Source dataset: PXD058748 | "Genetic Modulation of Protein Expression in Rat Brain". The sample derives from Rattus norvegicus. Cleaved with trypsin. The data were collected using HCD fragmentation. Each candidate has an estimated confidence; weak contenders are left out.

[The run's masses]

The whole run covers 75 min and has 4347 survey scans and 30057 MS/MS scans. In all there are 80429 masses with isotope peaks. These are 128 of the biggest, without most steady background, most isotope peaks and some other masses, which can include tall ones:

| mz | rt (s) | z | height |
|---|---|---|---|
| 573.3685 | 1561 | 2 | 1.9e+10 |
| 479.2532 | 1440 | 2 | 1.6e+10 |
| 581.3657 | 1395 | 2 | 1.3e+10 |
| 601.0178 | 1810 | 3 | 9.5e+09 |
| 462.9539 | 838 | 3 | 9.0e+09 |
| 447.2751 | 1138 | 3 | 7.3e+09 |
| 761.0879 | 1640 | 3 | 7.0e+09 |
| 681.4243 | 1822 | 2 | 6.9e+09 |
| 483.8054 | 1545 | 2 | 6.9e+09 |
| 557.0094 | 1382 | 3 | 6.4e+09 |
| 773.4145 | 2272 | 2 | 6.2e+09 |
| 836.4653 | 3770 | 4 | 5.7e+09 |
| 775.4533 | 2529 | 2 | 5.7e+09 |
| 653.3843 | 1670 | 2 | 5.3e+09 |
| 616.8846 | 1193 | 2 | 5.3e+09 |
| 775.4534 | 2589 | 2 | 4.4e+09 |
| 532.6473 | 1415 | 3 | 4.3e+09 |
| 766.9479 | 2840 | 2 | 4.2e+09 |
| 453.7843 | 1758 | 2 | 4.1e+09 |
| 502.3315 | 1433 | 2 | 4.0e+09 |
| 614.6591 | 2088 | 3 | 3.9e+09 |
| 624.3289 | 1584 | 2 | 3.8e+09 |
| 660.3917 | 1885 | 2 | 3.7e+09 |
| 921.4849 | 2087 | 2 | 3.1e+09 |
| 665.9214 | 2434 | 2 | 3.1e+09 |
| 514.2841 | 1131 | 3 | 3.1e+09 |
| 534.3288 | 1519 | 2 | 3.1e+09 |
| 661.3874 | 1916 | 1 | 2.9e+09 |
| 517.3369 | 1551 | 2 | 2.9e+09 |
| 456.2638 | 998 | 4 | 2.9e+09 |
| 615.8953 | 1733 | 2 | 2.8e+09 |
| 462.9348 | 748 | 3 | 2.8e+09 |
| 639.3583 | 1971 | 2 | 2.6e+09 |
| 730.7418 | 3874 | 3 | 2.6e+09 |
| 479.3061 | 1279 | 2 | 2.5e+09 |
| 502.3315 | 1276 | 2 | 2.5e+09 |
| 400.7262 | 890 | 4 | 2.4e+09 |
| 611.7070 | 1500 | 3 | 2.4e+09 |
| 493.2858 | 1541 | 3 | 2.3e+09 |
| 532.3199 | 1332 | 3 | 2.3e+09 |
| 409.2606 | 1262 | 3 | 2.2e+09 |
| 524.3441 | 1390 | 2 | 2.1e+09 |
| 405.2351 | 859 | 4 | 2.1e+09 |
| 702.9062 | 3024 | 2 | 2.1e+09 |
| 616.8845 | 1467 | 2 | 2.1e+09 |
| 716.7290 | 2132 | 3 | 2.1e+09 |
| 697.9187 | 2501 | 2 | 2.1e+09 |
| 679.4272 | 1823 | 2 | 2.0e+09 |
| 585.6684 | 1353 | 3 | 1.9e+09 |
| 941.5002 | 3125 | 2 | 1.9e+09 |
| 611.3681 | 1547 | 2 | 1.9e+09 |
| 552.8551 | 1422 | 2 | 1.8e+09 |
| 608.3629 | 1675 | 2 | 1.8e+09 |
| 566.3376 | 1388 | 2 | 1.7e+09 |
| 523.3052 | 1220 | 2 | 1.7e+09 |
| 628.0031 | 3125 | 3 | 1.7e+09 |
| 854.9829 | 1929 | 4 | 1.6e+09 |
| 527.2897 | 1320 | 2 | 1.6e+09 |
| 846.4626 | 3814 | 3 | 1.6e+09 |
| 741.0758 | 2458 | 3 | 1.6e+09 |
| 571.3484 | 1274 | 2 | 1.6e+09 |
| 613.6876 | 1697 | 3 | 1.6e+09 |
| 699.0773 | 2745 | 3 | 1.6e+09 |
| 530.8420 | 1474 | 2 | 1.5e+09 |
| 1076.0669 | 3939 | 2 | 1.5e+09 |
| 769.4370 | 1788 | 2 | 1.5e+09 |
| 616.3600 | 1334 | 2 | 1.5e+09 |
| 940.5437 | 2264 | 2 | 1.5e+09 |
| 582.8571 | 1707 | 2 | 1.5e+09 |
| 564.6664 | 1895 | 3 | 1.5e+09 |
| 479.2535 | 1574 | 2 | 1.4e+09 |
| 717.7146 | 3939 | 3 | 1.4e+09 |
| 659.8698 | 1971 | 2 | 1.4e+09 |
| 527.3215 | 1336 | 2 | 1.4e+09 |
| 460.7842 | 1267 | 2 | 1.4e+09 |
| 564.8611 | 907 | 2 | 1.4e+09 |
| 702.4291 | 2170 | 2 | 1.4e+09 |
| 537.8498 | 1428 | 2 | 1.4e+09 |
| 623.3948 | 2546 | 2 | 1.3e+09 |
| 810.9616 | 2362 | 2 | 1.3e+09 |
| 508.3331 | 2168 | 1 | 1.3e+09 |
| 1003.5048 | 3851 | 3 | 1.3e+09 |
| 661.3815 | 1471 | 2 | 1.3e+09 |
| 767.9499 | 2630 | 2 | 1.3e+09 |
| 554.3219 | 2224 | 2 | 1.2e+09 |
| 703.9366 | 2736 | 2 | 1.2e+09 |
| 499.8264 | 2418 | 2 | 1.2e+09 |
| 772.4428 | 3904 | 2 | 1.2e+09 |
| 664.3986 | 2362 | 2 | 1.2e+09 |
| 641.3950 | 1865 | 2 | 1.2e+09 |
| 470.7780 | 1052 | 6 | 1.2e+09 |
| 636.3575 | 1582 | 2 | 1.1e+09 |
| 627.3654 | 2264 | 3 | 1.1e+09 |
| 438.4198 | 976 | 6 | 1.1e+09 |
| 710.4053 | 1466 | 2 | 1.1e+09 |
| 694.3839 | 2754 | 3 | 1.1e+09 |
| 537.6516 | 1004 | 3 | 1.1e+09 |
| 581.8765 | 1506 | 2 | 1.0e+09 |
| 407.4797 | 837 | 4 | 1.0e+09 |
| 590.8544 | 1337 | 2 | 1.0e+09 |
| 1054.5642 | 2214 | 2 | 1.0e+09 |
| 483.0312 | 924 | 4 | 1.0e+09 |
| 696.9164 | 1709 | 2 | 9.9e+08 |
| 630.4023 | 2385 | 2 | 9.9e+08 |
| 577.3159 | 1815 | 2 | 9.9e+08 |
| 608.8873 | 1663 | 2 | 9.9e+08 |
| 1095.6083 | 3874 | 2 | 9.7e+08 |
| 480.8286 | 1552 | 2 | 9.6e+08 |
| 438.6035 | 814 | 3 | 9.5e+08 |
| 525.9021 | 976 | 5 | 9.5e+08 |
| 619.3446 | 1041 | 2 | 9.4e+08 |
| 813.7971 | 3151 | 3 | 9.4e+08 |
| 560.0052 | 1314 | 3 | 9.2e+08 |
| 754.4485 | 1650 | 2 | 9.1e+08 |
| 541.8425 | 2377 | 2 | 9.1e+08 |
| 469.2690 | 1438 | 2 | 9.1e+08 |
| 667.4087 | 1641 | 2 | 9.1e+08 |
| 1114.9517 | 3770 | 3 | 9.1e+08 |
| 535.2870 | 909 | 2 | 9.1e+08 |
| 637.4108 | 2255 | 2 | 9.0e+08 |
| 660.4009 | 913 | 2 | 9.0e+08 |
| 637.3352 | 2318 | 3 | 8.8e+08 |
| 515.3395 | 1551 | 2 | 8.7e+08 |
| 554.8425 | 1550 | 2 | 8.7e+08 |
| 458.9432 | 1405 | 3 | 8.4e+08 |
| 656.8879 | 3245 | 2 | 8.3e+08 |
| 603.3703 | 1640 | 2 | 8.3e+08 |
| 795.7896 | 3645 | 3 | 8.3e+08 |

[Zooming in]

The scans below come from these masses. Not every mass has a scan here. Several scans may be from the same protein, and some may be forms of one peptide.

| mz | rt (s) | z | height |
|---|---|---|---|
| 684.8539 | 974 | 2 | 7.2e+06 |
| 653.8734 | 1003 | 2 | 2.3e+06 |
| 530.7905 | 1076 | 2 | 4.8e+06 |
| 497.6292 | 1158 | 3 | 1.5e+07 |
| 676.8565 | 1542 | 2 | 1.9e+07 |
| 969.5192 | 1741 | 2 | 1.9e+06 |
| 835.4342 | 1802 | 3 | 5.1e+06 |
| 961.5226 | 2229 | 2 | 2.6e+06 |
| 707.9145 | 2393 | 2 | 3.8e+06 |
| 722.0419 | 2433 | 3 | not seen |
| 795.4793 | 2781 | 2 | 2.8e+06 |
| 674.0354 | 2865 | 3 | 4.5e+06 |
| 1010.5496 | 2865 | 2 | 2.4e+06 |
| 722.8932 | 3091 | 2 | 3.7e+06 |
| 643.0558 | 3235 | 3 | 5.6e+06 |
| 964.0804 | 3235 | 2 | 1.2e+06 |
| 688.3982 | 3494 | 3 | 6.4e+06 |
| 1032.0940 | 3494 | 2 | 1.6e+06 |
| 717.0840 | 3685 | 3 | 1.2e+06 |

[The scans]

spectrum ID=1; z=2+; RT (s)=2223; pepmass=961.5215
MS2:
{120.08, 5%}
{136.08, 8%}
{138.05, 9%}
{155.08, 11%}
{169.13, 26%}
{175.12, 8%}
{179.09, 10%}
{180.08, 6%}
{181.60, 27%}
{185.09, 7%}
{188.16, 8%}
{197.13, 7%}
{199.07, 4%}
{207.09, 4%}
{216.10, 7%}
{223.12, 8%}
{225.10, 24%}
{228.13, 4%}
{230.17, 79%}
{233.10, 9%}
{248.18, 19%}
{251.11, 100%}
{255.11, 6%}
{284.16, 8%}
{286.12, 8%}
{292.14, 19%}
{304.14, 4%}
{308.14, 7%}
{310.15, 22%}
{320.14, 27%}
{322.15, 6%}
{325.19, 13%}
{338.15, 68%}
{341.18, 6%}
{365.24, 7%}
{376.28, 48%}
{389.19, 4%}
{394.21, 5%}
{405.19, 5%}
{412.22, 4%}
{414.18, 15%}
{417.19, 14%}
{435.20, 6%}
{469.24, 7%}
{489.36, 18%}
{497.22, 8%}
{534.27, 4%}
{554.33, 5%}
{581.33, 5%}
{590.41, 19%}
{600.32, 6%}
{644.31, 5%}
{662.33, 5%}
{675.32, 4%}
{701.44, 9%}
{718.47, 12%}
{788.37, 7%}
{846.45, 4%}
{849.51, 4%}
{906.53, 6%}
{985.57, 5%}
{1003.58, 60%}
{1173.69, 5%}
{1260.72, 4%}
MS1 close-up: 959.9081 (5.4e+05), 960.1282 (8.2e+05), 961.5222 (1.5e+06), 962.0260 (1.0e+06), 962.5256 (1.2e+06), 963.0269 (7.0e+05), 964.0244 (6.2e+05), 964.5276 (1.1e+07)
Matches:
1) [Acetyl]-AHSPVQSGLPGMQTLK[TMT6plex] - 0.99
Source protein: Serine/threonine-protein kinase 24 (Stk24, B0LT89)
Matched peaks: 251.11 b(2)+; 230.17 whole tag; 338.15 b(3)+; 1003.58 y(7)+; 376.28 y(1)+; 320.14 b(3)-H2O+; 169.13 internal PV-CO; 225.10 internal HS; 310.15 a(3)+; 590.41 y(3)+; 489.36 y(2)+; 414.18 internal PGMQ; 417.19 b(4)-H2O+; 325.19 internal PVQ; 718.47 y(4)+; 155.08 internal PG; 233.10 b(2)-H2O+; 701.44 y(4)-NH3+; 286.12 internal PGM; 223.12 a(2)+; 284.16 internal SPV; 216.10 internal QS; 197.13 internal PV; 185.09 internal SP; 788.37 b(8)-H2O+; 469.24 internal PVQSG; 322.15 internal HSP; 435.20 b(4)+; 906.53 y(6)+; 1173.69 y(9)+; 662.33 b(6)+; 985.57 y(7)-H2O+; 644.31 b(6)-H2O+; 207.09 internal HS-H2O; 304.14 internal HSP-H2O; 412.22 internal SPVQ; 849.51 y(5)+; 228.13 internal VQ; 1260.72 y(10)+; 534.27 b(5)+

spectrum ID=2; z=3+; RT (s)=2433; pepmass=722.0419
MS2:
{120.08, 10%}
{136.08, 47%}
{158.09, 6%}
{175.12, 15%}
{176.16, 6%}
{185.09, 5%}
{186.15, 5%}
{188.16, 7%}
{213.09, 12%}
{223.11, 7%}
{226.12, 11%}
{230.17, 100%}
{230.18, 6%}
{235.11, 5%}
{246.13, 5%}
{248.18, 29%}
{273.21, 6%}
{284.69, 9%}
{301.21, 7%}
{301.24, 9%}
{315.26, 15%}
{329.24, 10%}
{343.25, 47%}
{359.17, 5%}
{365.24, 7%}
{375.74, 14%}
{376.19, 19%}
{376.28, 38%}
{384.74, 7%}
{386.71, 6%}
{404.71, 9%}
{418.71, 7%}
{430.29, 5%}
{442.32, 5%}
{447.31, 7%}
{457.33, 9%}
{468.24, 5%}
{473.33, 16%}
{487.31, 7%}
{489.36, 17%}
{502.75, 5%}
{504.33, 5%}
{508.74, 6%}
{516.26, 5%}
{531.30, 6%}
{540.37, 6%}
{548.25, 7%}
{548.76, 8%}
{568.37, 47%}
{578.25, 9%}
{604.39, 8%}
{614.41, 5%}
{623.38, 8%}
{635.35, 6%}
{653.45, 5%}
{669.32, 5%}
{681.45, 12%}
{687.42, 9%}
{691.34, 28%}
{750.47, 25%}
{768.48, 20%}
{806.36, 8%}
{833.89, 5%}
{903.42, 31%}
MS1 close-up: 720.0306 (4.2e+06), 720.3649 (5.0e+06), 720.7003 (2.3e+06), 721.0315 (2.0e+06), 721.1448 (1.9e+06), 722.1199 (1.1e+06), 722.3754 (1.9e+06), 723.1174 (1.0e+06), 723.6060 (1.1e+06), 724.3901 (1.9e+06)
Matches:
1) [TMT6plex]-IPQISYASTAPDLSDNSR - 0.99
Source protein: Metabotropic glutamate receptor 4 (Grm4, P31423)
Matched peaks: 230.17 whole tag; 343.25 b(1)+; 136.08 imm Y; 568.37 b(3)+; 903.42 y(8)+; 691.34 y(6)+; 750.47 b(5)-H2O+; 768.48 b(5)+; 376.19 y(3)+; 315.26 a(1)+; 175.12 y(1)+; 213.09 internal PD; 681.45 b(4)+; 226.12 internal PQ; 578.25 y(5)+; 806.36 y(7)+; 540.37 a(3)+; 158.09 y(1)-NH3+; 185.09 internal PD-CO; 235.11 internal YA; 359.17 y(3)-NH3+; 653.45 a(4)+

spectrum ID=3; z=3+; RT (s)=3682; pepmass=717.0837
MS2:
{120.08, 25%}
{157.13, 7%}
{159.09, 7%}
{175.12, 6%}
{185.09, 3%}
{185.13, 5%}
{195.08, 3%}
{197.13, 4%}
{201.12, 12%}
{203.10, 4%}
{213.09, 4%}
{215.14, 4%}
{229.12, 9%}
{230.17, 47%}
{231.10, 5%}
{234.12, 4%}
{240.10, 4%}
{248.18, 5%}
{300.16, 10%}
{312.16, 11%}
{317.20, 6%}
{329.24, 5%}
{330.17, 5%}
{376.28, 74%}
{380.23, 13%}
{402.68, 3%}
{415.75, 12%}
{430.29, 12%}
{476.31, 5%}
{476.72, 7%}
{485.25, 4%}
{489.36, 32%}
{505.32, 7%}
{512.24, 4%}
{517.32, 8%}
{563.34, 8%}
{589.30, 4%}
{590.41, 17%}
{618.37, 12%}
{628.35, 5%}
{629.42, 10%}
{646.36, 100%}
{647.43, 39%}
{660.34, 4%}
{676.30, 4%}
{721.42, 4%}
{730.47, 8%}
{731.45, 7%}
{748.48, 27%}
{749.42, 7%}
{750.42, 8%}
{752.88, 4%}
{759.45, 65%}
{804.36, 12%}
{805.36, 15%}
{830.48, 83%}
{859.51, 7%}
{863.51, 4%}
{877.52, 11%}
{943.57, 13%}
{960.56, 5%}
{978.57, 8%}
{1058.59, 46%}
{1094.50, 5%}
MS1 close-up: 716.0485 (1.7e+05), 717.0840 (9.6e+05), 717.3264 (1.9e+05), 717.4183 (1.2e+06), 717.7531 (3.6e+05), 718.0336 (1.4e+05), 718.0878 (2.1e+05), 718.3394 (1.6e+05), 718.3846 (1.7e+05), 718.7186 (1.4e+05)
Matches:
1) [TMT6plex]-SLSEIAIDLTETGTLK[TMT6plex] - 0.99
Source protein: FERM domain containing 4A (Frmd4a, A0A8I6AR03)
Matched peaks: 646.36 b(4)+; 830.48 b(6)+; 376.28 y(1)+; 759.45 b(5)+; 230.17 whole tag; 1058.59 b(8)+; 647.43 y(4)+; 489.36 y(2)+; 748.48 y(5)+; 590.41 y(3)+; 943.57 b(7)+; 201.12 internal LS; 430.29 b(2)+; 618.37 a(4)+; 877.52 y(6)+; 312.16 internal LSE-H2O; 300.16 internal AID; 629.42 y(4)-H2O+; 229.12 internal ID; 517.32 b(3)+; 978.57 y(7)+; 730.47 y(5)-H2O+; 731.45 y(5)-NH3+; 859.51 y(6)-H2O+; 157.13 internal IA-CO; 317.20 b(1)+; 960.56 y(7)-H2O+; 628.35 b(4)-H2O+; 185.13 internal IA; 231.10 internal TE; 330.17 internal LSE; 213.09 internal TE-H2O; 197.13 internal LT-H2O; 203.10 internal TE-CO; 215.14 internal LT

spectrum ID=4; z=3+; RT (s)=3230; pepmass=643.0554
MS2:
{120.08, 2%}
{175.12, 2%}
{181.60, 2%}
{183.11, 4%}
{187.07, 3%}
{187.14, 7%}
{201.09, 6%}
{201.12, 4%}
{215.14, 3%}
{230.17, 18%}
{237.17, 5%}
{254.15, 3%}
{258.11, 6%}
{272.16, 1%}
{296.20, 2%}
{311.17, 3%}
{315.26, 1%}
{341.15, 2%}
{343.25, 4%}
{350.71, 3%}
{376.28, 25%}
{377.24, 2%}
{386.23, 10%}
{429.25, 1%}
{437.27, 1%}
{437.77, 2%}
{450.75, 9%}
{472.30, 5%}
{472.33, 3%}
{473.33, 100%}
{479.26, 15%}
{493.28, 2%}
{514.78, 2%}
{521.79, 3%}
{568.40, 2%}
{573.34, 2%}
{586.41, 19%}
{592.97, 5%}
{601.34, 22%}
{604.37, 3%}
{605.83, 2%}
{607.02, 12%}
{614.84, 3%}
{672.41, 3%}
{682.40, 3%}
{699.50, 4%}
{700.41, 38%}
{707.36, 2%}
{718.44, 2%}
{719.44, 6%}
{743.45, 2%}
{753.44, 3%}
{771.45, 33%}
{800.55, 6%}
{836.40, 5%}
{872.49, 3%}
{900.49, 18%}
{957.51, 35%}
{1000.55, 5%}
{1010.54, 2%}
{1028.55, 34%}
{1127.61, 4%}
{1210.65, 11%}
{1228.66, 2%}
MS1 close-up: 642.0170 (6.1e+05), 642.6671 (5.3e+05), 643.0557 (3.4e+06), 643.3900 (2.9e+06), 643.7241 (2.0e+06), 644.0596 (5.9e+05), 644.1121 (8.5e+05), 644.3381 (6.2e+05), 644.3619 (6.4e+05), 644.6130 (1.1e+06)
Matches:
1) [TMT6plex]-LEEVAEGAVTILPK[TMT6plex] - 0.99
Source protein: Metabotropic glutamate receptor 4 (Grm4, P31423)
Matched peaks: 473.33 y(2)+; 700.41 b(4)+; 957.51 b(7)+; 1028.55 b(8)+; 771.45 b(5)+; 376.28 y(1)+; 601.34 b(3)+; 586.41 y(3)+; 900.49 b(6)+; 230.17 whole tag; 1210.65 b(10)-H2O+; 187.14 internal TI-CO; 201.09 internal AE; 258.11 internal AEG; 719.44 y(12)-H2O++; 800.55 y(5)+; 472.30 b(2)+; 237.17 y(2)++; 1000.55 a(8)+; 699.50 y(4)+; 183.11 internal VT-H2O; 1127.61 b(9)+; 201.12 internal VT; 343.25 b(1)+; 254.15 internal AVT-H2O; 672.41 a(4)+; 682.40 b(4)-H2O+; 753.44 b(5)-H2O+; 872.49 a(6)+; 215.14 internal TI; 187.07 internal EG; 573.34 a(3)+; 1010.54 b(8)-H2O+; 568.40 y(3)-H2O+; 1228.66 b(10)+; 743.45 a(5)+; 272.16 internal AVT; 315.26 a(1)+

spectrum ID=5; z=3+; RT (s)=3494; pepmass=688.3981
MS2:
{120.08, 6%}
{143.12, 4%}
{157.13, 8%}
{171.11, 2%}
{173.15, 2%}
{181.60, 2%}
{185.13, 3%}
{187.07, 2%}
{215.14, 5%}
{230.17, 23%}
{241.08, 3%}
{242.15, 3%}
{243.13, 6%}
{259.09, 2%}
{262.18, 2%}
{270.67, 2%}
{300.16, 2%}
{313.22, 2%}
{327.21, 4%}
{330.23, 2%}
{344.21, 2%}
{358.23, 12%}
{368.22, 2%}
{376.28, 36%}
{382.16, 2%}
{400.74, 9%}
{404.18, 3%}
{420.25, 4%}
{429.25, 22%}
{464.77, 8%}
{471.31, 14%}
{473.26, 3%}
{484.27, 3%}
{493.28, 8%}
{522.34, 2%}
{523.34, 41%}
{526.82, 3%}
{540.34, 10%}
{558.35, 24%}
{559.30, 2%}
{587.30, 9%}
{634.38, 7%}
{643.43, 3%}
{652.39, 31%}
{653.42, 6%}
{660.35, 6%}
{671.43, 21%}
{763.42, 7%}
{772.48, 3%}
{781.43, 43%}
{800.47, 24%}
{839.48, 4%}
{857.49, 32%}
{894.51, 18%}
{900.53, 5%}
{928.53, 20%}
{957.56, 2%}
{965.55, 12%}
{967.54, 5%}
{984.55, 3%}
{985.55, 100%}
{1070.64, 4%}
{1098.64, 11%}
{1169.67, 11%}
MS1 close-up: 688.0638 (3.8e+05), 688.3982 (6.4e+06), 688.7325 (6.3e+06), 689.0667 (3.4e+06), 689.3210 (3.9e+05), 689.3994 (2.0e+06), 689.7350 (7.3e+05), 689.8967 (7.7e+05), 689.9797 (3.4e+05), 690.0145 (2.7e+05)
Matches:
1) [TMT6plex]-QLSLEGAGLAIEEFK[TMT6plex] - 0.99
Source protein: Synergin gamma (Synrg, Q9JKC9)
Matched peaks: 985.55 b(8)+; 781.43 y(4)+; 523.34 y(2)+; 376.28 y(1)+; 857.49 b(6)+; 652.39 y(3)+; 558.35 b(3)+; 800.47 b(5)+; 230.17 whole tag; 671.43 b(4)+; 928.53 b(7)+; 894.51 y(5)+; 471.31 b(2)+; 358.23 b(1)+; 965.55 y(6)+; 1098.64 b(9)+; 1169.67 b(10)+; 540.34 b(3)-H2O+; 157.13 internal LA-CO; 763.42 y(4)-H2O+; 634.38 y(3)-H2O+; 653.42 b(4)-H2O+; 120.08 imm F; 243.13 internal LE; 900.53 a(7)+; 215.14 internal LE-CO; 967.54 b(8)-H2O+; 839.48 b(6)-H2O+; 1070.64 a(9)+; 143.12 internal GL-CO; 643.43 a(4)+; 242.15 internal AGL; 241.08 internal EE-H2O; 185.13 internal LA; 772.48 a(5)+; 300.16 internal LEG; 330.23 a(1)+; 259.09 internal EE; 187.07 internal EG; 262.18 y(2)++; 957.56 a(8)+; 171.11 internal GL

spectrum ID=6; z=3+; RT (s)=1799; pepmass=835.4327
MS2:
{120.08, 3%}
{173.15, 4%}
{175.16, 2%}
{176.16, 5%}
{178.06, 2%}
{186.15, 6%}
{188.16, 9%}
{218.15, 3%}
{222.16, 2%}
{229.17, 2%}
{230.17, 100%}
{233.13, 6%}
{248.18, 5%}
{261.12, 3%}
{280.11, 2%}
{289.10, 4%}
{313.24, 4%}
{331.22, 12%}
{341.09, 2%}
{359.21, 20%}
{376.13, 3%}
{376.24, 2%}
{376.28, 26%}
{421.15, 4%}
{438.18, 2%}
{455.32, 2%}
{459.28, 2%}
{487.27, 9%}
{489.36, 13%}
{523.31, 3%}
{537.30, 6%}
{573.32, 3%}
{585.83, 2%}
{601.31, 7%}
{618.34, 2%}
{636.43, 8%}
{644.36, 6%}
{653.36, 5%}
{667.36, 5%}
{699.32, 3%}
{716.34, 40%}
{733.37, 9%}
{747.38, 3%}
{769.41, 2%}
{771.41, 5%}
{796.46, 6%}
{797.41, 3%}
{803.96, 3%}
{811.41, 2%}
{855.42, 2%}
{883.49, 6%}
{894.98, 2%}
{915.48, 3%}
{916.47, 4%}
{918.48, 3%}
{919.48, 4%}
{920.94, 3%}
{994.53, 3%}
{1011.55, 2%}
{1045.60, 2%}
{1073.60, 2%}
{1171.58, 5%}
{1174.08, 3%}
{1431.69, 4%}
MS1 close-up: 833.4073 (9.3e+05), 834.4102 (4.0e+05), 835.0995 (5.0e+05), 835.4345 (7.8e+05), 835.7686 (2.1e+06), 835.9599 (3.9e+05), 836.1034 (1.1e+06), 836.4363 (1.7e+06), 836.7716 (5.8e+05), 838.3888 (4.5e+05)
Matches:
1) [TMT6plex]-EQNDK[TMT6plex]PYC[Carbamidomethyl]QSC[Carbamidomethyl]FLK[TMT6plex] - 0.99
Source protein: Paxillin (Pxn, Q66H76)
Matched peaks: 230.17 whole tag; 716.34 b(4)+; 376.28 y(1)+; 359.21 b(1)+; 489.36 y(2)+; 331.22 a(1)+; 487.27 b(2)+; 636.43 y(3)+; 601.31 b(3)+; 233.13 internal PY-CO; 883.49 y(5)+; 796.46 y(4)+; 537.30 b(5)++; 1171.58 y(7)+; 667.36 b(7)++; 1431.69 y(9)+; 289.10 internal C[Carbamidomethyl]Q; 421.15 internal PYC[Carbamidomethyl]; 120.08 imm F; 376.13 internal C[Carbamidomethyl]QS; 261.12 internal PY; 994.53 y(6)-NH3+; 699.32 b(4)-NH3+; 573.32 a(3)+; 747.38 b(8)++; 894.98 y(10)++; 1011.55 y(6)+; 811.41 b(9)++; 459.28 a(2)+; 1073.60 b(5)+; 455.32 internal K[TMT6plex]P; 1045.60 a(5)+; 585.83 b(6)++

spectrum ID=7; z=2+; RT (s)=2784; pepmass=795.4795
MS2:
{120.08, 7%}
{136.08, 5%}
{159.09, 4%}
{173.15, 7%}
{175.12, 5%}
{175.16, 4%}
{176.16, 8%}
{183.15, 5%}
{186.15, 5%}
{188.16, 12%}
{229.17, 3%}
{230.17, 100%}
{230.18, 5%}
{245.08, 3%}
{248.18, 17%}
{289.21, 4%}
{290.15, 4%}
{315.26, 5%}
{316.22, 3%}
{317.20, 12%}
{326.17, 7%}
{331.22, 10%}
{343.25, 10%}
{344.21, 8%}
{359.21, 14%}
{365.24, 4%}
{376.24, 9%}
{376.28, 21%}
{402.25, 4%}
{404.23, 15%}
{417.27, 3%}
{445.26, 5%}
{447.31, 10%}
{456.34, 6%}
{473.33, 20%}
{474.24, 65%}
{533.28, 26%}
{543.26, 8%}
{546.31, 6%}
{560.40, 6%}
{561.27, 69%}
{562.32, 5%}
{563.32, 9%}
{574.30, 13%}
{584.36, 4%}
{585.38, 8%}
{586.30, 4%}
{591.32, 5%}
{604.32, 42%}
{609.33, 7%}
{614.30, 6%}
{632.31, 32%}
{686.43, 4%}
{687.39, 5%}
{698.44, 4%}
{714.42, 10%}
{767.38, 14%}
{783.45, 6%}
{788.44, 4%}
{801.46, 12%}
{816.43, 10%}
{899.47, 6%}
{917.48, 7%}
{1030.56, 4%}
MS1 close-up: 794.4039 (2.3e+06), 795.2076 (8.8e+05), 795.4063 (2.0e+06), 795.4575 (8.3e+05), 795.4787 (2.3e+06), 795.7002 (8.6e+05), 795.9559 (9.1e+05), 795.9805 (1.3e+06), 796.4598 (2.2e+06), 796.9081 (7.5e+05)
Matches:
1) [TMT6plex]-NTELETLLAK[TMT6plex] - 0.90
Source protein: E3 ubiquitin-protein ligase Midline-1 (Mid1, P82458)
Matched peaks: 230.17 whole tag; 376.28 y(1)+; 574.30 b(3)+; 447.31 y(2)+; 816.43 b(5)+; 344.21 b(1)+; 917.48 b(6)+; 546.31 a(3)+; 560.40 y(3)+; 899.47 b(6)-H2O+; 687.39 b(4)+; 445.26 b(2)+; 1030.56 b(7)+; 788.44 a(5)+; 417.27 a(2)+; 316.22 a(1)+

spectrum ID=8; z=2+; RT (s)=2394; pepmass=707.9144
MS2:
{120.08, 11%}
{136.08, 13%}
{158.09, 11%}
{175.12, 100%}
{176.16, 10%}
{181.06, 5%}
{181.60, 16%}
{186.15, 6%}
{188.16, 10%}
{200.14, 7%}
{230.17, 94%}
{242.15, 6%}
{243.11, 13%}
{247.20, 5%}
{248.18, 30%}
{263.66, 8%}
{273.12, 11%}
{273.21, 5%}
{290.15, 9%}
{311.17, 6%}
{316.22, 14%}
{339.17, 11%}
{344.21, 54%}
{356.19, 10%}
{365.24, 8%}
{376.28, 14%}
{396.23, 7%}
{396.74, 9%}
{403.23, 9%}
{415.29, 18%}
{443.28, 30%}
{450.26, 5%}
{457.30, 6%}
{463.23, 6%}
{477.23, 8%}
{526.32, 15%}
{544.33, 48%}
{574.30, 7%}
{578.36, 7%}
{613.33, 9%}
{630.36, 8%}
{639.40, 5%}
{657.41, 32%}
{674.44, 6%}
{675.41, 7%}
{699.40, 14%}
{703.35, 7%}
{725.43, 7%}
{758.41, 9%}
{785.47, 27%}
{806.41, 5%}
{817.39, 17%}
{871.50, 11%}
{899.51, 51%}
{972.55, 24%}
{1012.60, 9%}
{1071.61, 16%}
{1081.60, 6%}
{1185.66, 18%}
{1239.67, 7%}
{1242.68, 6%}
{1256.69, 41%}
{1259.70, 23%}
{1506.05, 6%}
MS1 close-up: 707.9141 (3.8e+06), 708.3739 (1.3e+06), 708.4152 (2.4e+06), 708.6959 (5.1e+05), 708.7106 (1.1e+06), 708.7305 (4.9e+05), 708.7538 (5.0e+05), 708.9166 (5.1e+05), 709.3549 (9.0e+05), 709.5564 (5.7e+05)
Matches:
1) [TMT6plex]-NVTLQNIIDR - 0.99
Source protein: E3 ubiquitin-protein ligase Midline-1 (Mid1, P82458)
Matched peaks: 175.12 y(1)+; 230.17 whole tag; 344.21 b(1)+; 899.51 b(6)+; 544.33 b(3)+; 657.41 b(4)+; 443.28 b(2)+; 785.47 b(5)+; 972.55 y(8)+; 415.29 a(2)+; 1071.61 y(9)+; 526.32 b(3)-H2O+; 699.40 p-NH3++; 316.22 a(1)+; 243.11 internal QN; 158.09 y(1)-NH3+; 273.12 y(2)-NH3+; 871.50 y(7)+; 356.19 internal LQN; 1012.60 b(7)+; 758.41 y(6)+; 290.15 y(2)+; 403.23 y(3)+; 613.33 y(5)-NH3+; 630.36 y(5)+; 242.15 internal LQ; 639.40 b(4)-H2O+

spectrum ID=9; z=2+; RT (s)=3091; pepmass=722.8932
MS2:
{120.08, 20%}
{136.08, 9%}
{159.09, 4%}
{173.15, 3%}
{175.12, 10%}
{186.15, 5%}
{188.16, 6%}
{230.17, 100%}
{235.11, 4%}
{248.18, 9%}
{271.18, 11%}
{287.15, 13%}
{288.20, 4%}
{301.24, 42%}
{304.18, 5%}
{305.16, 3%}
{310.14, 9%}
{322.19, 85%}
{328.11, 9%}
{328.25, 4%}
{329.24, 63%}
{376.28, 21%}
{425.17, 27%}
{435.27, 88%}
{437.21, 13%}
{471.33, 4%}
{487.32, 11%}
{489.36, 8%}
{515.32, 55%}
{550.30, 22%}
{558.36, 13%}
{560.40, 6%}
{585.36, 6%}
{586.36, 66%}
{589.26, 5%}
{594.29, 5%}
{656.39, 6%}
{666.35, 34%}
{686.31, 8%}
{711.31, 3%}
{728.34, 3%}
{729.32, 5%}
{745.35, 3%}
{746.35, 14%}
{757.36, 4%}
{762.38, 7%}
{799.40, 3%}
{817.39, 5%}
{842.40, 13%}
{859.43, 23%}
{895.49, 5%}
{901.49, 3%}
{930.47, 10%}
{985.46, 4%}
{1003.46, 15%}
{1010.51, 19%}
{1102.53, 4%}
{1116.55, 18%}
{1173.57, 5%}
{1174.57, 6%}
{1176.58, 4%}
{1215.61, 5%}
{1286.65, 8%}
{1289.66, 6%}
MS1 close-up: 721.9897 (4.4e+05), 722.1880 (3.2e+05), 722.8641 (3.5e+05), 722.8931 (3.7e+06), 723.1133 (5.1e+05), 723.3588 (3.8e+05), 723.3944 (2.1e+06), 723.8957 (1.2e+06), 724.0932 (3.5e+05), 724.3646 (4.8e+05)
Matches:
1) [TMT6plex]-VWAPPDDFRI - 0.99
Source protein: Large ribosomal subunit protein uL13m (Mrpl13, F7FDQ1)
Matched peaks: 230.17 whole tag; 435.27 y(3)+; 586.36 b(3)+; 329.24 b(1)+; 515.32 b(2)+; 301.24 a(1)+; 425.17 internal PPDD; 859.43 y(7)+; 550.30 y(4)+; 120.08 imm F; 1010.51 b(7)+; 1116.55 y(9)+; 558.36 a(3)+; 842.40 y(7)-NH3+; 487.32 a(2)+; 271.18 y(2)-NH3+; 930.47 y(8)+; 328.11 internal PDD; 310.14 internal PPD; 762.38 y(6)+; 895.49 b(6)+; 304.18 internal FR; 159.09 imm W; 288.20 y(2)+; 745.35 y(6)-NH3+; 728.34 internal PPDDFR

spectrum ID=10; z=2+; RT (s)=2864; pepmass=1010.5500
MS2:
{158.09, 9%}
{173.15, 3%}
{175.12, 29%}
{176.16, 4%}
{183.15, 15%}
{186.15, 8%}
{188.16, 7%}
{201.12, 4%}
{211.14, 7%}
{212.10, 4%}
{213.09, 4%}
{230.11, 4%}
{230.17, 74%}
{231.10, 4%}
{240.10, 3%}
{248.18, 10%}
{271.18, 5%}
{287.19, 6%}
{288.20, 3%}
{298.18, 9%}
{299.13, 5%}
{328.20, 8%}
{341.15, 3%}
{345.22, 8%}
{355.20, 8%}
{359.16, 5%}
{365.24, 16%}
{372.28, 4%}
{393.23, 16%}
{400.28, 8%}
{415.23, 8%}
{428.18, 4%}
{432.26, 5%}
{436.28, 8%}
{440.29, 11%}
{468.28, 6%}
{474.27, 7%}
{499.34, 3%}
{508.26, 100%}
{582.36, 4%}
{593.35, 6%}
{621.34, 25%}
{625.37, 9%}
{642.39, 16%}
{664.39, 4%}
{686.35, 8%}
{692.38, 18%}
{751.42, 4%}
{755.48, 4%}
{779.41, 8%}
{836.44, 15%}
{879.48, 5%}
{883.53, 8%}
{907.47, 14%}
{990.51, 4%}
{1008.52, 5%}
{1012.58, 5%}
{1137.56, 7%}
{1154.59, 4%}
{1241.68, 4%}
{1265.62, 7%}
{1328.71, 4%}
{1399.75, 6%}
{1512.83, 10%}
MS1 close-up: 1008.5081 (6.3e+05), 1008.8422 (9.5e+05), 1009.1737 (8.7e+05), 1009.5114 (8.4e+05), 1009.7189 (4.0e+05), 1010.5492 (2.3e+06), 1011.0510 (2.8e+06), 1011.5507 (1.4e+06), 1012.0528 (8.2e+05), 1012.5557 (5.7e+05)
Matches:
1) [TMT6plex]-YDLASGATEQLPLSGLR - 0.99
Source protein: Sortilin-related receptor (Sorl1, P0DSP1)
Matched peaks: 508.26 b(2)+; 230.17 whole tag; 175.12 y(1)+; 621.34 b(3)+; 692.38 b(4)+; 365.24 a(1)+; 393.23 b(1)+; 642.39 y(6)+; 836.44 b(6)+; 183.15 internal LP-CO; 907.47 b(7)+; 1512.83 y(15)+; 625.37 y(6)-NH3+; 158.09 y(1)-NH3+; 298.18 internal PLS; 355.20 internal PLSG; 328.20 y(3)-NH3+; 345.22 y(3)+; 883.53 y(8)+; 415.23 y(4)-NH3+; 779.41 b(5)+; 1137.56 b(9)+; 1265.62 b(10)+; 211.14 internal LP; 593.35 a(3)+; 1399.75 y(14)+; 468.28 internal PLSGL; 432.26 y(4)+; 879.48 a(7)+; 271.18 y(2)-NH3+; 1008.52 b(8)+; 1012.58 y(9)+; 359.16 internal TEQ; 755.48 y(7)+; 213.09 internal TE-H2O; 201.12 internal LS; 990.51 b(8)-H2O+; 230.11 internal GAT; 212.10 internal GAT-H2O; 1241.68 y(12)+; 1328.71 y(13)+; 664.39 a(4)+; 231.10 internal TE; 751.42 a(5)+; 341.15 internal TEQ-H2O; 288.20 y(2)+

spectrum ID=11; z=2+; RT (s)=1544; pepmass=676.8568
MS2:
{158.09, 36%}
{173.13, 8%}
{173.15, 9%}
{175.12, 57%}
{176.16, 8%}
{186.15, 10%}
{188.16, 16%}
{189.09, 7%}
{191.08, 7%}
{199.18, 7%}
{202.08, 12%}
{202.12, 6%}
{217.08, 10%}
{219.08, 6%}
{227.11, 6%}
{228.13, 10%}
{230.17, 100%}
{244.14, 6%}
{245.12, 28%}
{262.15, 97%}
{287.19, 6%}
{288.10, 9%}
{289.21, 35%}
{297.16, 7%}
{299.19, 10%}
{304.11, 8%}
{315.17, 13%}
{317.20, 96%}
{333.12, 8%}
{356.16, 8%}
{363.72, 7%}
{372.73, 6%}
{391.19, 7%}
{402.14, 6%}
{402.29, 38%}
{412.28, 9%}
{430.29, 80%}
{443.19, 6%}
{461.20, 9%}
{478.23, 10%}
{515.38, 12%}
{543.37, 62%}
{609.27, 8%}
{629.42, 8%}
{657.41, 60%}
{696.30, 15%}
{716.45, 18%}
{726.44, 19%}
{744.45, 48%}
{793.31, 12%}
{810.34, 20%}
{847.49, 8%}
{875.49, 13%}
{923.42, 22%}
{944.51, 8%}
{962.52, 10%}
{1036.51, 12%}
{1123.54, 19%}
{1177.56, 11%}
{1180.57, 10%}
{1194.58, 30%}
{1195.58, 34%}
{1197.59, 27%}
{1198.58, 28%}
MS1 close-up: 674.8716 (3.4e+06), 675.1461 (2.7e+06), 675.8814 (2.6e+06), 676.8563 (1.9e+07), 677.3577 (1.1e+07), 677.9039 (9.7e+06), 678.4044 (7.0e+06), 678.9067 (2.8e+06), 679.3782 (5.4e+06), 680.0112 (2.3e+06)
Matches:
1) [TMT6plex]-SIINSMSESR - 0.99
Source protein: Intraflagellar transport protein 22 homolog (Ift22, Q5FVJ7)
Matched peaks: 230.17 whole tag; 262.15 y(2)+; 317.20 b(1)+; 430.29 b(2)+; 543.37 b(3)+; 657.41 b(4)+; 175.12 y(1)+; 744.45 b(5)+; 402.29 a(2)+; 158.09 y(1)-NH3+; 289.21 a(1)+; 245.12 y(2)-NH3+; 923.42 y(8)+; 810.34 y(7)+; 726.44 b(5)-H2O+; 716.45 a(5)+; 696.30 y(6)+; 315.17 internal INS; 875.49 b(6)+; 1036.51 y(9)+; 202.08 internal NS; 793.31 y(7)-NH3+; 515.38 a(3)+; 217.08 internal SE; 478.23 y(4)+; 228.13 internal IN; 962.52 b(7)+; 412.28 b(2)-H2O+; 461.20 y(4)-NH3+; 944.51 b(7)-H2O+; 609.27 y(5)+; 304.11 internal SES; 333.12 internal NSM; 629.42 a(4)+; 847.49 a(6)+; 297.16 internal INS-H2O; 391.19 y(3)+; 191.08 internal SM-CO; 189.09 internal SE-CO; 219.08 internal SM; 244.14 y(2)-H2O+

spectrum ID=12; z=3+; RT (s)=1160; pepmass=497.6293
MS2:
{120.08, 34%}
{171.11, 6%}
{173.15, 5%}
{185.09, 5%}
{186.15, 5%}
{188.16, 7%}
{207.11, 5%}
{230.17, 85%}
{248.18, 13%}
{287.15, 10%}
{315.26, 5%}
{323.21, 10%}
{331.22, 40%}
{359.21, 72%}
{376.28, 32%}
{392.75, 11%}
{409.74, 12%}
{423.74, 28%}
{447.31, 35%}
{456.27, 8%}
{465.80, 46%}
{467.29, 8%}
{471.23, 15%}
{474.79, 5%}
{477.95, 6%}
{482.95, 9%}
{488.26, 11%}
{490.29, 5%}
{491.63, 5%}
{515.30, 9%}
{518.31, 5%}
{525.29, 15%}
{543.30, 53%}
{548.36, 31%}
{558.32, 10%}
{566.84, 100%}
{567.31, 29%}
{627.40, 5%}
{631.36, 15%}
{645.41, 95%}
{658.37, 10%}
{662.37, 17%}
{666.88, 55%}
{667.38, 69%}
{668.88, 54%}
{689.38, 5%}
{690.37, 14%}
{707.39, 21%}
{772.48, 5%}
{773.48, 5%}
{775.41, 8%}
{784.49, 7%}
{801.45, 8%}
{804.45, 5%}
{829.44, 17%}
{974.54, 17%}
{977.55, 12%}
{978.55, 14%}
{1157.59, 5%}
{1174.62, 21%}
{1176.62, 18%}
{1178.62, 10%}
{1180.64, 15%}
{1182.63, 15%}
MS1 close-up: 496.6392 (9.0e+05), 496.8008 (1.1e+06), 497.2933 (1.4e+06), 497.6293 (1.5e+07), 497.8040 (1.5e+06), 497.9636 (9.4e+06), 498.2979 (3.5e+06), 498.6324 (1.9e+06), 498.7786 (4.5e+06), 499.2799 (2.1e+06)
Matches:
1) [TMT6plex]-EPSFRPTAK[TMT6plex] - 0.99
Source protein: Serine/threonine-protein kinase 24 (Stk24, B0LT89)
Matched peaks: 566.84 y(8)++; 645.41 y(4)+; 230.17 whole tag; 359.21 b(1)+; 543.30 b(3)+; 331.22 a(1)+; 447.31 y(2)+; 120.08 imm F; 376.28 y(1)+; 548.36 y(3)+; 423.74 b(5)++; 662.37 a(4)+; 829.44 b(5)-NH3+; 525.29 b(3)-H2O+; 690.37 b(4)+; 488.26 internal PSFR; 392.75 y(5)-NH3++; 558.32 y(8)-NH3++; 323.21 y(4)++; 515.30 a(3)+; 456.27 b(2)+; 784.49 y(5)-NH3+; 627.40 y(4)-H2O+; 518.31 y(7)++; 474.79 y(6)++; 491.63 p-H2O+++; 185.09 internal PS

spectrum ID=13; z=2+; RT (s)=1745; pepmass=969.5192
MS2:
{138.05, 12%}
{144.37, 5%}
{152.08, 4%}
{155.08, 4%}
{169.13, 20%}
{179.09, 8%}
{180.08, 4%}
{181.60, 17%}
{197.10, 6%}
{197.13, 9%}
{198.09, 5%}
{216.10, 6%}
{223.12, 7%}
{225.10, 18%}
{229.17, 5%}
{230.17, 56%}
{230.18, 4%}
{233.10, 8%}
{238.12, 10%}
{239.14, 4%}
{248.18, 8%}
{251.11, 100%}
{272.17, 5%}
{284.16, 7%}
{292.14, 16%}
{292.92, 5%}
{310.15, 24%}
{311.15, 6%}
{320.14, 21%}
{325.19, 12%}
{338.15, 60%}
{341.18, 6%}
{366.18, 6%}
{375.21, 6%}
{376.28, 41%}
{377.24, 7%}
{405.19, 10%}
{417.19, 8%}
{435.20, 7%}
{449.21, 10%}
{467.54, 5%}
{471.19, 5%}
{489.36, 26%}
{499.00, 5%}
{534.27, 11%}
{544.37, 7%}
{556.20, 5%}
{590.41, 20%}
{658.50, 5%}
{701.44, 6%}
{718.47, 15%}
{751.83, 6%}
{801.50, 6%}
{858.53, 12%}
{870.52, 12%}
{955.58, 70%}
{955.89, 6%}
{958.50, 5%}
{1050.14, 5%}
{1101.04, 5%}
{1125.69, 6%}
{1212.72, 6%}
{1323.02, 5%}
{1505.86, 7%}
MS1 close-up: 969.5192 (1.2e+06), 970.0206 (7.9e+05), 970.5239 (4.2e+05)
Relative to scan 1, the neutral mass is about 16.00 Da heavier. Recurring here: that scan's b(2)+, b(3)+, b(4)+, b(5)+, y(1)+, y(2)+, y(3)+ and y(4)+.
Matches:
1) [Acetyl]-AHSPVQSGLPGM[Oxidation]QTLK[TMT6plex] - 0.98
Source protein: Serine/threonine-protein kinase 24 (Stk24, B0LT89)
Matched peaks: 251.11 b(2)+; 955.58 y(7)-CH4SO+; 338.15 b(3)+; 230.17 whole tag; 376.28 y(1)+; 489.36 y(2)+; 310.15 a(3)+; 320.14 b(3)-H2O+; 169.13 internal PV-CO; 590.41 y(3)+; 225.10 internal HS; 718.47 y(4)+; 325.19 internal PVQ; 858.53 y(6)-CH4SO+; 534.27 b(5)+; 197.13 internal PV; 417.19 b(4)-H2O+; 233.10 b(2)-H2O+; 223.12 a(2)+; 435.20 b(4)+; 284.16 internal SPV; 197.10 internal HS-CO; 701.44 y(4)-NH3+; 216.10 internal QS; 1212.72 y(10)-CH4SO+; 801.50 y(5)-CH4SO+; 198.09 internal QS-H2O; 155.08 internal PG

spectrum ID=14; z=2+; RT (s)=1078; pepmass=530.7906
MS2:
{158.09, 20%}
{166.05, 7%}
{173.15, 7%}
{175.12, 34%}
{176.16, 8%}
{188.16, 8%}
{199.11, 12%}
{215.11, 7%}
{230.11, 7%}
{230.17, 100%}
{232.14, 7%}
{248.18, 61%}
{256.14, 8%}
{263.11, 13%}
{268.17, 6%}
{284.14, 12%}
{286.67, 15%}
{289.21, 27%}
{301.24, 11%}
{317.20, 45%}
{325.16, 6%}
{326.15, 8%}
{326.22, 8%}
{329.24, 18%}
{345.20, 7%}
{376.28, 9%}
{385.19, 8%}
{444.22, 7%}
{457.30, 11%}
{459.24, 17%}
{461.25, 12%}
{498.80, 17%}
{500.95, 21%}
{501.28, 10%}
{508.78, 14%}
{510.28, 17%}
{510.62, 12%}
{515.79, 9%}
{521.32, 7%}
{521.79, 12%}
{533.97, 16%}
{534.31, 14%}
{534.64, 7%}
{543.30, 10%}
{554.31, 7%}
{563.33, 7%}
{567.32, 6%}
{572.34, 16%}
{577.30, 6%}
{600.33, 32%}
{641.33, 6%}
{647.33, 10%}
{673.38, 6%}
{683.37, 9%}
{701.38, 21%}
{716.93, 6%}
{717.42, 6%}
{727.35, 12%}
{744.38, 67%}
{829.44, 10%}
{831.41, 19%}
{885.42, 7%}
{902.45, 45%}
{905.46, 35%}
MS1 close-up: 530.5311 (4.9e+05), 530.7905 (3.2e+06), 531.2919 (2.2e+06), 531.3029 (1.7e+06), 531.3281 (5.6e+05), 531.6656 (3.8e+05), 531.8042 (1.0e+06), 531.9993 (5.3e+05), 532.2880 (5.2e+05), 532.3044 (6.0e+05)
Matches:
1) [TMT6plex]-SPWTQGR - 0.99
Source protein: LIM domain and actin-binding protein 1 (Lima1, F1LR10)
Matched peaks: 230.17 whole tag; 744.38 y(6)+; 317.20 b(1)+; 175.12 y(1)+; 600.33 b(3)+; 289.21 a(1)+; 701.38 b(4)+; 158.09 y(1)-NH3+; 572.34 a(3)+; 727.35 y(6)-NH3+; 521.79 p-H2O++; 461.25 y(4)+; 647.33 y(5)+; 829.44 b(5)+; 683.37 b(4)-H2O+; 385.19 internal PWT; 232.14 y(2)+; 215.11 y(2)-NH3+; 444.22 y(4)-NH3+; 673.38 a(4)+

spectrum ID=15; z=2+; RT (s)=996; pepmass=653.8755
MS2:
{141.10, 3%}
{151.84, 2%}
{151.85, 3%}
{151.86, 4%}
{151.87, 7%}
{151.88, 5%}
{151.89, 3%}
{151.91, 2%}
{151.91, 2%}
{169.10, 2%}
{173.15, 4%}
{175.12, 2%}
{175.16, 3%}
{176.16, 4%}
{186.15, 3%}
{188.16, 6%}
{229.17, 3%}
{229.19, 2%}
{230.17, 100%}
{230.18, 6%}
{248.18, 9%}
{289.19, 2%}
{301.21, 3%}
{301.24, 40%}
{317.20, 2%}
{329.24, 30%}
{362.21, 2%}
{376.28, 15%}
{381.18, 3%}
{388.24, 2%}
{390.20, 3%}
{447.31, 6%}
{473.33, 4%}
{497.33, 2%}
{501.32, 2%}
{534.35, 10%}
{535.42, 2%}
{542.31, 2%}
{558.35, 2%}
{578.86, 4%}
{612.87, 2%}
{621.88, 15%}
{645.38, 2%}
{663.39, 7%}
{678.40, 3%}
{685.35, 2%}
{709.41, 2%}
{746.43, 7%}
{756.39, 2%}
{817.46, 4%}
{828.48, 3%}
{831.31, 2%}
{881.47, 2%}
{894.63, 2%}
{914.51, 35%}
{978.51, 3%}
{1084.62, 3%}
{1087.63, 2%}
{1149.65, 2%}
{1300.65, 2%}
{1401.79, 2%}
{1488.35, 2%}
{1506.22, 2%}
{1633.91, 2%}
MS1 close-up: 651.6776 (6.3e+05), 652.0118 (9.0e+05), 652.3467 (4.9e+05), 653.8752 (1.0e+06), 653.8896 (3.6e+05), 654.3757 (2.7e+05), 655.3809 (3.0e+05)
Matches:
1) [TMT6plex]-VPAM[Oxidation]ESAK[TMT6plex] - 0.99
Source protein: Cytospin-A (Specc1l, Q2KN99)
Matched peaks: 230.17 whole tag; 301.24 a(1)+; 914.51 y(7)-CH4SO+; 329.24 b(1)+; 376.28 y(1)+; 621.88 p-CH4SO++; 534.35 y(3)+; 746.43 y(5)-CH4SO+; 663.39 y(4)+; 447.31 y(2)+; 978.51 y(7)+; 709.41 b(5)-CH4SO+; 645.38 y(4)-H2O+; 497.33 b(3)+; 881.47 y(6)+
Likely interfering peptide: [TMT6plex]-ASIGATSNK[TMT6plex], 2+, precursor 653.89. Ions: 388.24 b(2)+; 501.32 b(3)+; 558.35 b(4)+; 678.40 y(4)+; 817.46 b(7)+

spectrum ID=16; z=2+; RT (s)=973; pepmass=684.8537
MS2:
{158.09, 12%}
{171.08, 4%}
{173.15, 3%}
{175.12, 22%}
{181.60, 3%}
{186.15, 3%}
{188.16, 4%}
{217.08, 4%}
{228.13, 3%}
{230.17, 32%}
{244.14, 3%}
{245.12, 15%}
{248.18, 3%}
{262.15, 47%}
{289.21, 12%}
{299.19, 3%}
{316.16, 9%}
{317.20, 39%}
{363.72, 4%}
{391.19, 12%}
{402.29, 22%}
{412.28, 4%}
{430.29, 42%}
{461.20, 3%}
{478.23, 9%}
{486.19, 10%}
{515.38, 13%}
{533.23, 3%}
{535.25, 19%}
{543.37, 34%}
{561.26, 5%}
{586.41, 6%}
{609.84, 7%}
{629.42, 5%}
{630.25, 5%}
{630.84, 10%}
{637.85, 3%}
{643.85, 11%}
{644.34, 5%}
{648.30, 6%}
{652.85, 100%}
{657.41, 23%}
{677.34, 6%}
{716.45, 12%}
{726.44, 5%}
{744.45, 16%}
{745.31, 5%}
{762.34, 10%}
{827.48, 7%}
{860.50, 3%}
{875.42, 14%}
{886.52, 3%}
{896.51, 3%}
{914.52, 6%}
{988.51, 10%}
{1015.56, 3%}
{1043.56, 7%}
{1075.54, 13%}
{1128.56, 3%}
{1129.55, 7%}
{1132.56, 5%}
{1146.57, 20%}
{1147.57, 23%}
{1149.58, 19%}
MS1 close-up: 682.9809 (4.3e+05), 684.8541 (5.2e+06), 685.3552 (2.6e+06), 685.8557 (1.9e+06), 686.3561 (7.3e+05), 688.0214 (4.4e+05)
Relative to scan 11, this peptide measures about 15.99 Da heavier. Recurring here: that scan's b(2)+, b(3)+, b(4)+, b(5)+, y(1)+, y(2)+, y(3)+ and y(4)+.
Matches:
1) [TMT6plex]-SIINSM[Oxidation]SESR - 0.99
Source protein: Intraflagellar transport protein 22 homolog (Ift22, Q5FVJ7)
Matched peaks: 652.85 p-CH4SO++; 262.15 y(2)+; 430.29 b(2)+; 317.20 b(1)+; 543.37 b(3)+; 230.17 whole tag; 657.41 b(4)+; 175.12 y(1)+; 402.29 a(2)+; 744.45 b(5)+; 245.12 y(2)-NH3+; 875.42 y(8)-CH4SO+; 515.38 a(3)+; 716.45 a(5)+; 289.21 a(1)+; 391.19 y(3)+; 158.09 y(1)-NH3+; 988.51 y(9)-CH4SO+; 762.34 y(7)-CH4SO+; 478.23 y(4)+; 827.48 b(6)-CH4SO+; 1043.56 b(8)-CH4SO+; 648.30 y(6)-CH4SO+; 914.52 b(7)-CH4SO+; 629.42 a(4)+; 726.44 b(5)-H2O+; 561.26 y(5)-CH4SO+; 412.28 b(2)-H2O+; 217.08 internal SE; 228.13 internal IN; 461.20 y(4)-NH3+; 244.14 y(2)-H2O+

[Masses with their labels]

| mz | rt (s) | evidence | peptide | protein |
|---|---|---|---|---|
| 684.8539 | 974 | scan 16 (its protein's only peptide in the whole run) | [TMT6plex]-SIINSM[Oxidation]SESR | Ift22 (rests on one peptide) |
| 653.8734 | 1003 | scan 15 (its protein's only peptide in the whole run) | [TMT6plex]-VPAM[Oxidation]ESAK[TMT6plex] | Specc1l (rests on one peptide) |
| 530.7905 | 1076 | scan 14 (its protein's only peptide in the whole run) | [TMT6plex]-SPWTQGR | Lima1 (rests on one peptide) |
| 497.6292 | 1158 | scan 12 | [TMT6plex]-EPSFRPTAK[TMT6plex] | Stk24 |
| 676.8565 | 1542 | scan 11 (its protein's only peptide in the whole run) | [TMT6plex]-SIINSMSESR | Ift22 (rests on one peptide) |
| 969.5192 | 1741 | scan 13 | [Acetyl]-AHSPVQSGLPGM[Oxidation]QTLK[TMT6plex] | Stk24 |
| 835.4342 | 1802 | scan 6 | [TMT6plex]-EQNDK[TMT6plex]PYC[Carbamidomethyl]QSC[Carbamidomethyl]FLK[TMT6plex] | Pxn |
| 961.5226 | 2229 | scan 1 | [Acetyl]-AHSPVQSGLPGMQTLK[TMT6plex] | Stk24 |
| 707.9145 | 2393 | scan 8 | [TMT6plex]-NVTLQNIIDR | Mid1 |
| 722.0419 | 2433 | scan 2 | [TMT6plex]-IPQISYASTAPDLSDNSR | Grm4 |
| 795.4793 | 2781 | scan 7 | [TMT6plex]-NTELETLLAK[TMT6plex] | Mid1 |
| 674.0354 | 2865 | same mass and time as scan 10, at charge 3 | [TMT6plex]-YDLASGATEQLPLSGLR | Sorl1 |
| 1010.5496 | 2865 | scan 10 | [TMT6plex]-YDLASGATEQLPLSGLR | Sorl1 |
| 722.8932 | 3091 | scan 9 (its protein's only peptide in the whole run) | [TMT6plex]-VWAPPDDFRI | Mrpl13 (rests on one peptide) |
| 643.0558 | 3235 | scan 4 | [TMT6plex]-LEEVAEGAVTILPK[TMT6plex] | Grm4 |
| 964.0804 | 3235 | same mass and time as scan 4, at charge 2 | [TMT6plex]-LEEVAEGAVTILPK[TMT6plex] | Grm4 |
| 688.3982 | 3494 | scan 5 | [TMT6plex]-QLSLEGAGLAIEEFK[TMT6plex] | Synrg |
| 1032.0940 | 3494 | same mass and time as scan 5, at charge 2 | [TMT6plex]-QLSLEGAGLAIEEFK[TMT6plex] | Synrg |
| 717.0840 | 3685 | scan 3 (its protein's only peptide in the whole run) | [TMT6plex]-SLSEIAIDLTETGTLK[TMT6plex] | Frmd4a (rests on one peptide) |

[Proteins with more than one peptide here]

- Scans 1, 12 and 13: 2 peptides of Serine/threonine-protein kinase 24 (Stk24, B0LT89). These scans cover residues 2-17 and 258-266 of its 431 residues.
- Scans 2 and 4: 2 peptides of Metabotropic glutamate receptor 4 (Grm4, P31423). These scans cover residues 174-191 and 324-337 of its 912 residues.
- Scans 7 and 8: 2 peptides of E3 ubiquitin-protein ligase Midline-1 (Mid1, P82458). These scans cover residues 76-85 and 234-243 of its 667 residues.